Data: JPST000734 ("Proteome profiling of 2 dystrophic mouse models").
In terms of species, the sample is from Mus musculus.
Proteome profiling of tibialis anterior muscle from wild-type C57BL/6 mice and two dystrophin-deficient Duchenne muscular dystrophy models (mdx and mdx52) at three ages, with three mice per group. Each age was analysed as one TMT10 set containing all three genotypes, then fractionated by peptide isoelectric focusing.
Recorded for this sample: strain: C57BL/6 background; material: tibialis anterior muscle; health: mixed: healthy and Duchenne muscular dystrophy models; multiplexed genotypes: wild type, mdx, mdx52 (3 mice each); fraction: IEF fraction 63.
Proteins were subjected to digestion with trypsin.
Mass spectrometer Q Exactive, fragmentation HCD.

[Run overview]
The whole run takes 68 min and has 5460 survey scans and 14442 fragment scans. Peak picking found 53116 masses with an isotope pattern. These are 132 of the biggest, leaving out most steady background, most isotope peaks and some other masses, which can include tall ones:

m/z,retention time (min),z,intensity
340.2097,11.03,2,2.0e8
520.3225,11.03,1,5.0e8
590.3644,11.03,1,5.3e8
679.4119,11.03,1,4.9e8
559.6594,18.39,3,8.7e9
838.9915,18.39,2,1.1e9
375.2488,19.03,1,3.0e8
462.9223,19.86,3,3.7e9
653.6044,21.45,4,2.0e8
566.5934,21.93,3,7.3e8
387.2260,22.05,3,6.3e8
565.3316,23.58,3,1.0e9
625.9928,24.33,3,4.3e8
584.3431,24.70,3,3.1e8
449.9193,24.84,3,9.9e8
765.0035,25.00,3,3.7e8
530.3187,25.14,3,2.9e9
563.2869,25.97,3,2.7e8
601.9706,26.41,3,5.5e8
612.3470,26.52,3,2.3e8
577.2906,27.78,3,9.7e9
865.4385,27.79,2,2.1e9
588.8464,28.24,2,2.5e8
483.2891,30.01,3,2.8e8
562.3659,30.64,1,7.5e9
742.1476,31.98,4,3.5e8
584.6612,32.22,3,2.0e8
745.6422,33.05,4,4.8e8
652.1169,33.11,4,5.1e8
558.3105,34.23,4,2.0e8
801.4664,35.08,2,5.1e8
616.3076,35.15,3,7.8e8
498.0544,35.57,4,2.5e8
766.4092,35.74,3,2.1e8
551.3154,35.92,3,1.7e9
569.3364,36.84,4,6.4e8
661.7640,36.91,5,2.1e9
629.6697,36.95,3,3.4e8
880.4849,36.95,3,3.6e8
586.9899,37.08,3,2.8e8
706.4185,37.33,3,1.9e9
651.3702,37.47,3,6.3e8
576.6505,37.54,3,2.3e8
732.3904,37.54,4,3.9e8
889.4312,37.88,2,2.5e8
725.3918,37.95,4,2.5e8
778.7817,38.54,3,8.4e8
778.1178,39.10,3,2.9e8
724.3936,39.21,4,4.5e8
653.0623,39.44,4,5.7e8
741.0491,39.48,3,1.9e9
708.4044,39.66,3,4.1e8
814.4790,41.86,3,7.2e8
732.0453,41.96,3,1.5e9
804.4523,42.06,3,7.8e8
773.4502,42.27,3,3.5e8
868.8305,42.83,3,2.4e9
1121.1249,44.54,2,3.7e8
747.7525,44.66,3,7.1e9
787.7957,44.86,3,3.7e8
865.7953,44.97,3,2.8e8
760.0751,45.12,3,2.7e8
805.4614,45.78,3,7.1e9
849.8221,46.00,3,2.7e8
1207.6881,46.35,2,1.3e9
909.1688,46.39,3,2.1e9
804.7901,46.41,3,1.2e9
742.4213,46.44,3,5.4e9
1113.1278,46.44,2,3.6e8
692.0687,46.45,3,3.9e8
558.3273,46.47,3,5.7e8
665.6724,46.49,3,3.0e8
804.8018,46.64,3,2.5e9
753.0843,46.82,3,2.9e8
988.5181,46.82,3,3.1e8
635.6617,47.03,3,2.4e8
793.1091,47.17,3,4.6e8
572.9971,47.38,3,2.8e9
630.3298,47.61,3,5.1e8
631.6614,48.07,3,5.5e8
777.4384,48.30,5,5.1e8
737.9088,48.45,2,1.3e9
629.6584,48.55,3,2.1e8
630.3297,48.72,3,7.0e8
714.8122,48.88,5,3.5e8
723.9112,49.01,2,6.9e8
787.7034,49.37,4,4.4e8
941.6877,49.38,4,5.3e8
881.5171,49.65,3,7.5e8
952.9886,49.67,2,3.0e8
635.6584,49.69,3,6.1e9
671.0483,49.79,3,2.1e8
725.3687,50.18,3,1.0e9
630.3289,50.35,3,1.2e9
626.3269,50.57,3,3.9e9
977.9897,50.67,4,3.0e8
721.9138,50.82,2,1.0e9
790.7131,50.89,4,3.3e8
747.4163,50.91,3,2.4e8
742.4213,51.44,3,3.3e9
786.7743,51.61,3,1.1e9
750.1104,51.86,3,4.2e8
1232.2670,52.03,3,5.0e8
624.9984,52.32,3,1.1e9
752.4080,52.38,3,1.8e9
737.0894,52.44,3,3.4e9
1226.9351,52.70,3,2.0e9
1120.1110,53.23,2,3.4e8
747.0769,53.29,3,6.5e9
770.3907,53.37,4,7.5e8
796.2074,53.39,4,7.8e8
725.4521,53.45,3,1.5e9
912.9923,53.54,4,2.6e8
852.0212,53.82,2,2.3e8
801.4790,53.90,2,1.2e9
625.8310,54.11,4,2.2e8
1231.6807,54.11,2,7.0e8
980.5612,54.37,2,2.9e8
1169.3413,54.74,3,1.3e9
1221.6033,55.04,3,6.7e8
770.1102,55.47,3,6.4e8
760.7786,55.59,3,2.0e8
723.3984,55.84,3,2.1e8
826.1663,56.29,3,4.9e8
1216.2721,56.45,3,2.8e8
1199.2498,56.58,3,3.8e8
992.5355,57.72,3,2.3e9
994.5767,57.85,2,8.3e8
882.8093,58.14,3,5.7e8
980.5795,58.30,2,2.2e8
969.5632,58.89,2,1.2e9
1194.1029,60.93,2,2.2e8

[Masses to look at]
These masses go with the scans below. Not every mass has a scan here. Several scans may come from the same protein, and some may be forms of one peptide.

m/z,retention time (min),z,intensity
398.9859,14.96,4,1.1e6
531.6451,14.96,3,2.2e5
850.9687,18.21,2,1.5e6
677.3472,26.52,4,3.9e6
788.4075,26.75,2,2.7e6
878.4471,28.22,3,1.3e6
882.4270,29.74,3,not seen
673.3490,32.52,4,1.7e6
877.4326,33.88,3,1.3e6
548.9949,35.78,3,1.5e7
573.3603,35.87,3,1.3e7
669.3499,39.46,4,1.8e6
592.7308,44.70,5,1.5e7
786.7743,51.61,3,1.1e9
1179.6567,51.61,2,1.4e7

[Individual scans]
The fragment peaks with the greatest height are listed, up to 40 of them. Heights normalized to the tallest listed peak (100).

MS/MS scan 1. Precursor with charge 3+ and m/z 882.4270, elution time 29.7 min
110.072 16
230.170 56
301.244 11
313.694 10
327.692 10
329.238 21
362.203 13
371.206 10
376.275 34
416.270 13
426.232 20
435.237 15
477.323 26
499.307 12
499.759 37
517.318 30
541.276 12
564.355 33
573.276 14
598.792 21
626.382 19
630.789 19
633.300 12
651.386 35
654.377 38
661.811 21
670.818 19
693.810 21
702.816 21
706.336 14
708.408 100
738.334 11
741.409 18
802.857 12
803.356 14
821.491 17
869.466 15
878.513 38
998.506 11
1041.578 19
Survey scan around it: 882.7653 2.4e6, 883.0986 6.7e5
Likeliest peptide: (tmt)-VSTHSQEM(ox)DSGAEYGIGSSTK(tmt)
How sure: 0.99
Alternative assignments: none
Marked peaks:
110.072 16 immonium H
230.170 56 whole tag
301.244 11 a1+
313.694 10 ?
327.692 10 b4++
329.238 21 b1+
362.203 13 b5-H2O++
371.206 10 b5++
376.275 34 y1+
416.270 13 b2+
426.232 20 b6-H2O++
435.237 15 b6++
477.323 26 y2+
499.307 12 b3-H2O+
499.759 37 b7++
517.318 30 b3+
541.276 12 ?
564.355 33 y3+
573.276 14 b8++
598.792 21 ?
626.382 19 a4+
630.789 19 b9++
633.300 12 ?
651.386 35 y4+
654.377 38 b4+
661.811 21 ?
670.818 19 ?
693.810 21 b11-H2O++
702.816 21 b11++
706.336 14 ?
708.408 100 y5+
738.334 11 b12++
741.409 18 b5+
802.857 12 b13++
803.356 14 b13++ isotope
821.491 17 y6+
869.466 15 b6+
878.513 38 y7+
998.506 11 b7+
1041.578 19 y8+

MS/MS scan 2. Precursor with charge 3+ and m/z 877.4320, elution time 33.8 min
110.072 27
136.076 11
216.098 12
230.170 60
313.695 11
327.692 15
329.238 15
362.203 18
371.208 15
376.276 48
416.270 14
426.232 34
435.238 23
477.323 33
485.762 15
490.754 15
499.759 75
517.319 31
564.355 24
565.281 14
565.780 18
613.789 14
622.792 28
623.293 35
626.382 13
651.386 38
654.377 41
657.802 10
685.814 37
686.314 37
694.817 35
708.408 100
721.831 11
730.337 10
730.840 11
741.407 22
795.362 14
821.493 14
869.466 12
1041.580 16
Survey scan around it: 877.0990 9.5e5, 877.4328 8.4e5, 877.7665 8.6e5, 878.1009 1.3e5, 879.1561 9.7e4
Likeliest peptide: (tmt)-VSTHSQEMDSGAEYGIGSSTK(tmt) isolated at M+1
How sure: 0.99
Alternative assignments: none
Marked peaks:
110.072 27 immonium H
136.076 11 immonium Y
216.098 12 internal SQ
230.170 60 whole tag
313.695 11 ?
327.692 15 b4++
329.238 15 b1+
362.203 18 b5-H2O++
371.208 15 b5++
376.276 48 y1+
416.270 14 b2+
426.232 34 b6-H2O++
435.238 23 b6++
477.323 33 y2+
485.762 15 ?
490.754 15 b7-H2O++
499.759 75 b7++
517.319 31 b3+
564.355 24 y3+
565.281 14 b8++
565.780 18 b8++ isotope
613.789 14 b9-H2O++
622.792 28 b9++
623.293 35 b9++ isotope
626.382 13 a4+
651.386 38 y4+
654.377 41 b4+
657.802 10 ?
685.814 37 b11-H2O++
686.314 37 b11-H2O++ isotope
694.817 35 b11++
708.408 100 y5+
721.831 11 b12-NH3++
730.337 10 b12++
730.840 11 b12++ isotope
741.407 22 b5+
795.362 14 ?
821.493 14 y6+
869.466 12 b6+
1041.580 16 y8+

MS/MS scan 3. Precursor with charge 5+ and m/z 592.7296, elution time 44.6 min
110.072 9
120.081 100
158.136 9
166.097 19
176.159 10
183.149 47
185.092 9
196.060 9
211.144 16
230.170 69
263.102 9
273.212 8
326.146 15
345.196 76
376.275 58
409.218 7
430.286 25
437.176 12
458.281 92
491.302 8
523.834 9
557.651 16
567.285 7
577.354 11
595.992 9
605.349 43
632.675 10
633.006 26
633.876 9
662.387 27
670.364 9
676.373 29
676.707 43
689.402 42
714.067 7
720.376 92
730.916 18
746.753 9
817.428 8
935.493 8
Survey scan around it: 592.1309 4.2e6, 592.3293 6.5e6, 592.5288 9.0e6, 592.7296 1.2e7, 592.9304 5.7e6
Likeliest peptide: no reliable match

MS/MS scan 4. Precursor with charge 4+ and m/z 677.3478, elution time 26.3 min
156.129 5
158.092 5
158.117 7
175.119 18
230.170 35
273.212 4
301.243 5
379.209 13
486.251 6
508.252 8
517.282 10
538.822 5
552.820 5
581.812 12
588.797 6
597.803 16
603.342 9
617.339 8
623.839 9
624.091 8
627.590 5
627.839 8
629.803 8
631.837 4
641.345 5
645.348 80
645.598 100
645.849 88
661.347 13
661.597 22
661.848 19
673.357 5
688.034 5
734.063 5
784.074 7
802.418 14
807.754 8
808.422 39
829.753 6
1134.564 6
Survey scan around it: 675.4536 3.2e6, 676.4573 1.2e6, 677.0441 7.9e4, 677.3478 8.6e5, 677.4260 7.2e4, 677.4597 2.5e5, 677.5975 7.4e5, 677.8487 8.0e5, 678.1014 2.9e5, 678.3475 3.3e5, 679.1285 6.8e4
Likeliest peptide: (tmt)-SAETEK(tmt)EM(ox)ANM(ox)K(tmt)EEFGR
How sure: 0.90
Alternative assignments: none
Marked peaks:
156.129 5 ?
158.092 5 y1-NH3+
158.117 7 ?
175.119 18 y1+
230.170 35 whole tag
273.212 4 ?
301.243 5 ?
379.209 13 y3+
486.251 6 ?
508.252 8 y4+
517.282 10 b3+
538.822 5 ?
552.820 5 b6++
581.812 12 ?
588.797 6 ?
597.803 16 ?
603.342 9 ?
617.339 8 b7++
623.839 9 ?
624.091 8 ?
627.590 5 ?
627.839 8 ?
629.803 8 ?
631.837 4 ?
641.345 5 ?
645.348 80 ?
645.598 100 ?
645.849 88 ?
661.347 13 parent-CH4SO++++
661.597 22 parent-CH4SO++++ isotope
661.848 19 parent-CH4SO++++ 2nd isotope
673.357 5 ?
688.034 5 ?
734.063 5 ?
784.074 7 ?
802.418 14 ?
807.754 8 ?
808.422 39 ?
829.753 6 ?
1134.564 6 ?

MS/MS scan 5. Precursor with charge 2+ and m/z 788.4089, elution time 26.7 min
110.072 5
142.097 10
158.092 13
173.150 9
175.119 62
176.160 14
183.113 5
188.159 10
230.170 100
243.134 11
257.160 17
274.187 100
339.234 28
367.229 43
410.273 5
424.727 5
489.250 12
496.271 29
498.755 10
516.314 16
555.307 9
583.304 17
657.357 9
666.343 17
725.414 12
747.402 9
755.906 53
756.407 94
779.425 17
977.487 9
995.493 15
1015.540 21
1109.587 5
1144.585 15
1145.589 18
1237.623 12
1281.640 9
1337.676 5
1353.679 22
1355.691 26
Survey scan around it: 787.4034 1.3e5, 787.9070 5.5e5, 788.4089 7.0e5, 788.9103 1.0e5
Likeliest peptide: (tmt)-HESM(ox)ISELEVR isolated at M+1
How sure: 0.99
Alternative assignments: none
Marked peaks:
110.072 5 immonium H
142.097 10 ?
158.092 13 y1-NH3+
173.150 9 ?
175.119 62 y1+
176.160 14 ?
183.113 5 ?
188.159 10 ?
230.170 100 whole tag
243.134 11 ?
257.160 17 y2-NH3+
274.187 100 y2+
339.234 28 a1+
367.229 43 b1+
410.273 5 ?
424.727 5 ?
489.250 12 ?
496.271 29 b2+
498.755 10 ?
516.314 16 y4+
555.307 9 a3+
583.304 17 b3+
657.357 9 ?
666.343 17 b4-CH4SO+
725.414 12 ?
747.402 9 ?
755.906 53 parent-CH4SO++
756.407 94 parent-CH4SO++ isotope
779.425 17 b5-CH4SO+
977.487 9 ?
995.493 15 b7-CH4SO+
1015.540 21 y9-CH4SO+
1109.587 5 ?
1144.585 15 y10-CH4SO+
1145.589 18 y10-CH4SO+ isotope
1237.623 12 b9-CH4SO+
1281.640 9 ?
1337.676 5 ?
1353.679 22 ?
1355.691 26 ?

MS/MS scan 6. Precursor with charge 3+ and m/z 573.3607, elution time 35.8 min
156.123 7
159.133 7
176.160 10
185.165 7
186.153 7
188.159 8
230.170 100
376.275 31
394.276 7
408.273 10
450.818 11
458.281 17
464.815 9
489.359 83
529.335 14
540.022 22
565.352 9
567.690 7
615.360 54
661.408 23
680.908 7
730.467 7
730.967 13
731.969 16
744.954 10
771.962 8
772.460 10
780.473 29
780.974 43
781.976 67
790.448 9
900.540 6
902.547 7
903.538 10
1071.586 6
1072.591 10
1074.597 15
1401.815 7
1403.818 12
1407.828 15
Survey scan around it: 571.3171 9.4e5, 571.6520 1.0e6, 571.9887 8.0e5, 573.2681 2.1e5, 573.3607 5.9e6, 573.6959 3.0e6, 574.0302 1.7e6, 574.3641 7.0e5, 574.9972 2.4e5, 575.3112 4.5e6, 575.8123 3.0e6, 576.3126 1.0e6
Likeliest peptide: (tmt)-K(succ)K(tmt)LEGDLK(tmt)
How sure: 0.90
Alternative assignments: none
Marked peaks:
156.123 7 ?
159.133 7 ?
176.160 10 ?
185.165 7 ?
186.153 7 ?
188.159 8 ?
230.170 100 whole tag
376.275 31 y1+
394.276 7 ?
408.273 10 b2++
450.818 11 ?
458.281 17 b1+
464.815 9 b3++
489.359 83 y2+
529.335 14 b4++
540.022 22 ?
565.352 9 ?
567.690 7 parent-NH3+++
615.360 54 b6++
661.408 23 y4+
680.908 7 ?
730.467 7 ?
730.967 13 ?
731.969 16 ?
744.954 10 ?
771.962 8 ?
772.460 10 ?
780.473 29 ?
780.974 43 ?
781.976 67 ?
790.448 9 y5+
900.540 6 ?
902.547 7 ?
903.538 10 y6+
1071.586 6 ?
1072.591 10 ?
1074.597 15 ?
1401.815 7 ?
1403.818 12 ?
1407.828 15 ?

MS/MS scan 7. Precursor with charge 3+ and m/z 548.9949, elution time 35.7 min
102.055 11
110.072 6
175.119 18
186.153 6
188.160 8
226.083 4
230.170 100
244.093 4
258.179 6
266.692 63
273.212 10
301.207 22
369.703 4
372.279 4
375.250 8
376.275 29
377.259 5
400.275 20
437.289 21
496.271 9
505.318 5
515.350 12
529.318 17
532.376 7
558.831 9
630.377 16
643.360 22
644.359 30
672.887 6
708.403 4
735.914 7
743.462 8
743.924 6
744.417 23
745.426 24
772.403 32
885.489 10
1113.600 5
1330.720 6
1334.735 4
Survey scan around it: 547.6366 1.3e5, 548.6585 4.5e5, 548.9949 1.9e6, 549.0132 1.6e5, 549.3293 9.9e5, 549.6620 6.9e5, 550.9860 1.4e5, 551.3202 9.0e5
Likeliest peptide: (tmt)-AVENELLDRK(tmt)
How sure: 0.99
Alternative assignments: none
Marked peaks:
102.055 11 immonium E
110.072 6 ?
175.119 18 ?
186.153 6 ?
188.160 8 ?
226.083 4 internal EN-H2O
230.170 100 whole tag
244.093 4 internal EN
258.179 6 y2-NH3++
266.692 63 y2++
273.212 10 a1+
301.207 22 b1+
369.703 4 ?
372.279 4 a2+
375.250 8 ?
376.275 29 y1+
377.259 5 ?
400.275 20 b2+
437.289 21 y5++
496.271 9 ?
505.318 5 ?
515.350 12 y2-NH3+
529.318 17 b3+
532.376 7 y2+
558.831 9 y7++
630.377 16 y3-NH3+
643.360 22 b4+
644.359 30 ?
672.887 6 y9++
708.403 4 ?
735.914 7 ?
743.462 8 y4-NH3+
743.924 6 ?
744.417 23 ?
745.426 24 ?
772.403 32 b5+
885.489 10 b6+
1113.600 5 b8+
1330.720 6 ?
1334.735 4 ?

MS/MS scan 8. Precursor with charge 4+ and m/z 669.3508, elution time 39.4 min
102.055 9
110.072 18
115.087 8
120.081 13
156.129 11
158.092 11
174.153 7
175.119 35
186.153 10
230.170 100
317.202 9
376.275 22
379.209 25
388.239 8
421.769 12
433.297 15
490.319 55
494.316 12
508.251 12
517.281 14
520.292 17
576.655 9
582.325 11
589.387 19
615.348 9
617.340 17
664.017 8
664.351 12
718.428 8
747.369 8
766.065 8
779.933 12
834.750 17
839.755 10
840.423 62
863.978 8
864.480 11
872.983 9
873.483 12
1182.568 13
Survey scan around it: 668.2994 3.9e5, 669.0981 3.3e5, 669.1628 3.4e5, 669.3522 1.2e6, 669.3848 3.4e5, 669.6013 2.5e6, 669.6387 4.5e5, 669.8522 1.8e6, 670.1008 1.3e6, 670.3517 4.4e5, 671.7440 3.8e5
Relative to scan 4, the neutral mass is about 31.99 Da lighter. Recurring here: that scan's b3+, b7++, y1+, y3+ and y4+.
Likeliest peptide: (tmt)-SAETEK(tmt)EMANMK(tmt)EEFGR
How sure: 0.99
Alternative assignments: none
Marked peaks:
102.055 9 immonium E
110.072 18 ?
115.087 8 ?
120.081 13 immonium F
156.129 11 ?
158.092 11 y1-NH3+
174.153 7 ?
175.119 35 y1+
186.153 10 ?
230.170 100 whole tag
317.202 9 b1+
376.275 22 ?
379.209 25 y3+
388.239 8 b2+
421.769 12 ?
433.297 15 ?
490.319 55 ?
494.316 12 ?
508.251 12 y4+
517.281 14 b3+
520.292 17 ?
576.655 9 ?
582.325 11 ?
589.387 19 ?
615.348 9 ?
617.340 17 b7++
664.017 8 ?
664.351 12 ?
718.428 8 ?
747.369 8 b5+
766.065 8 b14+++
779.933 12 ?
834.750 17 ?
839.755 10 ?
840.423 62 ?
863.978 8 ?
864.480 11 ?
872.983 9 ?
873.483 12 ?
1182.568 13 ?

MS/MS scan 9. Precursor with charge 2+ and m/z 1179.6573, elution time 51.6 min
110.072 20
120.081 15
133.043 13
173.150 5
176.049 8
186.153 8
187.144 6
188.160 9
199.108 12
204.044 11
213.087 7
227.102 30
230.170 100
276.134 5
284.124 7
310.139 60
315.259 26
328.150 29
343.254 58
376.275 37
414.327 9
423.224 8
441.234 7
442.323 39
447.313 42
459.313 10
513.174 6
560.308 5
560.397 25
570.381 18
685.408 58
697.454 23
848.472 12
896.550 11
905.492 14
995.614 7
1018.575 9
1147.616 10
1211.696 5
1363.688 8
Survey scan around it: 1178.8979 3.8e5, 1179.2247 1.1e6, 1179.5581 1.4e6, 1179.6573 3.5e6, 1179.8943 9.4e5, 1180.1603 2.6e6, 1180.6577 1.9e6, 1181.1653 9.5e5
Likeliest peptide: (tmt)-LVQDYGLESEVAQHLAK(tmt)
How sure: 0.99
Alternative assignments: none
Marked peaks:
110.072 20 immonium H
120.081 15 ?
133.043 13 ?
173.150 5 ?
176.049 8 ?
186.153 8 ?
187.144 6 ?
188.160 9 ?
199.108 12 ?
204.044 11 ?
213.087 7 ?
227.102 30 ?
230.170 100 whole tag
276.134 5 ?
284.124 7 ?
310.139 60 ?
315.259 26 a1+
328.150 29 ?
343.254 58 b1+
376.275 37 y1+
414.327 9 a2+
423.224 8 ?
441.234 7 ?
442.323 39 b2+
447.313 42 y2+
459.313 10 ?
513.174 6 ?
560.308 5 ?
560.397 25 y3+
570.381 18 b3+
685.408 58 b4+
697.454 23 y4+
848.472 12 b5+
896.550 11 y6+
905.492 14 b6+
995.614 7 y7+
1018.575 9 b7+
1147.616 10 b8+
1211.696 5 y9+
1363.688 8 b10+

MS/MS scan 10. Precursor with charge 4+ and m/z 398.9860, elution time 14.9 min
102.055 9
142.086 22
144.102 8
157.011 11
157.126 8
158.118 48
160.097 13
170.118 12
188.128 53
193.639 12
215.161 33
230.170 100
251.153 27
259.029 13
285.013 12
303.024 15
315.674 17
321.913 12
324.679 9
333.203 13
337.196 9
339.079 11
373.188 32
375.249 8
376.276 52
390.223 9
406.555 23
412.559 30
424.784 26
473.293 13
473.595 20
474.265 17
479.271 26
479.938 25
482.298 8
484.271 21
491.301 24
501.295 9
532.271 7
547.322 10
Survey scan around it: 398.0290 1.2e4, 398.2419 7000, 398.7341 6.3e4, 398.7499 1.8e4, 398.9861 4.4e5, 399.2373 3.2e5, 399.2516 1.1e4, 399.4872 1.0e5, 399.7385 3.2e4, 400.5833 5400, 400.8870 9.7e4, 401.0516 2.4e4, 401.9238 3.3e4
Likeliest peptide: (tmt)-RDEDK(tmt)DK(tmt)
How sure: 0.99
Alternative assignments: none
Marked peaks:
102.055 9 immonium E
142.086 22 ?
144.102 8 ?
157.011 11 ?
157.126 8 ?
158.118 48 ?
160.097 13 ?
170.118 12 ?
188.128 53 ?
193.639 12 b1++
215.161 33 ?
230.170 100 whole tag
251.153 27 b2++
259.029 13 ?
285.013 12 ?
303.024 15 ?
315.674 17 b3++
321.913 12 ?
324.679 9 ?
333.203 13 ?
337.196 9 ?
339.079 11 ?
373.188 32 b4++
375.249 8 ?
376.276 52 y1+
390.223 9 ?
406.555 23 b6+++
412.559 30 ?
424.784 26 y3++
473.293 13 y2-H2O+
473.595 20 ?
474.265 17 ?
479.271 26 ?
479.938 25 ?
482.298 8 y4++
484.271 21 b2-NH3+
491.301 24 y2+
501.295 9 b2+
532.271 7 ?
547.322 10 ?

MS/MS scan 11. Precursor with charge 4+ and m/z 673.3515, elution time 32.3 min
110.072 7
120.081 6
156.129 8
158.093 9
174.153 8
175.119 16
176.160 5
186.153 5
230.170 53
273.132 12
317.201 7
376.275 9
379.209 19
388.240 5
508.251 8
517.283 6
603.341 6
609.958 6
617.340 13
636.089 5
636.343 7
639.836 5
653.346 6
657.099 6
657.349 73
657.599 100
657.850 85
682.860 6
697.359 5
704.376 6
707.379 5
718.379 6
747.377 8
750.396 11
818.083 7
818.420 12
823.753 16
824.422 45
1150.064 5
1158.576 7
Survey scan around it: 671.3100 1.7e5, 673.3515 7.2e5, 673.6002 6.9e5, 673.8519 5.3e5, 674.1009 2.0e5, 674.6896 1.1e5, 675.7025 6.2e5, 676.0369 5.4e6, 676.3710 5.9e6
Relative to scan 4, the neutral mass is about 15.99 Da lighter. Shared peaks include scan 4's b3+, b7++, y1+, y3+ and y4+.
Likeliest peptide: (tmt)-SAETEK(tmt)EMANM(ox)K(tmt)EEFGR
How sure: 0.95
Alternative assignments: none
Marked peaks:
110.072 7 ?
120.081 6 immonium F
156.129 8 ?
158.093 9 y1-NH3+
174.153 8 ?
175.119 16 y1+
176.160 5 ?
186.153 5 ?
230.170 53 whole tag
273.132 12 ?
317.201 7 b1+
376.275 9 ?
379.209 19 y3+
388.240 5 b2+
508.251 8 y4+
517.283 6 b3+
603.341 6 ?
609.958 6 ?
617.340 13 b7++
636.089 5 ?
636.343 7 ?
639.836 5 ?
653.346 6 ?
657.099 6 ?
657.349 73 parent-CH4SO++++
657.599 100 parent-CH4SO++++ isotope
657.850 85 parent-CH4SO++++ 2nd isotope
682.860 6 b8++
697.359 5 ?
704.376 6 ?
707.379 5 ?
718.379 6 b9++
747.377 8 b5+
750.396 11 ?
818.083 7 ?
818.420 12 ?
823.753 16 ?
824.422 45 ?
1150.064 5 ?
1158.576 7 ?

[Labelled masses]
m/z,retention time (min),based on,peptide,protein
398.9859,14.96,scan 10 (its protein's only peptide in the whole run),(tmt)-RDEDK(tmt)DK(tmt),Atp1b1 (rests on one peptide)
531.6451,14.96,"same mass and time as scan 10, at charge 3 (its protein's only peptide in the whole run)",(tmt)-RDEDK(tmt)DK(tmt),Atp1b1 (rests on one peptide)
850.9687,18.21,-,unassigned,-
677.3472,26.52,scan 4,(tmt)-SAETEK(tmt)EM(ox)ANM(ox)K(tmt)EEFGR,Myh6
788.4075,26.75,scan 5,(tmt)-HESM(ox)ISELEVR isolated at M+1,Myh11
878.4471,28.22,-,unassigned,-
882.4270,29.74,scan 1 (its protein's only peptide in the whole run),(tmt)-VSTHSQEM(ox)DSGAEYGIGSSTK(tmt),Tnik (rests on one peptide)
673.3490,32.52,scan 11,(tmt)-SAETEK(tmt)EMANM(ox)K(tmt)EEFGR,Myh6
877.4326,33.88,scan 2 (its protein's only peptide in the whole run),(tmt)-VSTHSQEMDSGAEYGIGSSTK(tmt) isolated at M+1,Tnik (rests on one peptide)
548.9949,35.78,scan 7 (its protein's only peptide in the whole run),(tmt)-AVENELLDRK(tmt),Gss (rests on one peptide)
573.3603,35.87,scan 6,(tmt)-K(succ)K(tmt)LEGDLK(tmt),Myh11
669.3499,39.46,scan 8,(tmt)-SAETEK(tmt)EMANMK(tmt)EEFGR,Myh6
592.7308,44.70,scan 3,unassigned,-
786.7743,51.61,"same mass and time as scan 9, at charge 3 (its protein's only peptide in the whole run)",(tmt)-LVQDYGLESEVAQHLAK(tmt),Gpd2 (rests on one peptide)
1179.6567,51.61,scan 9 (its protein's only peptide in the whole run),(tmt)-LVQDYGLESEVAQHLAK(tmt),Gpd2 (rests on one peptide)

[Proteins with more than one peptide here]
- Scans 5 and 6: 2 peptides of Myosin-11 (Myh11, O08638). These scans cover residues 1032-1042 and 1620-1627 of its 1972 residues.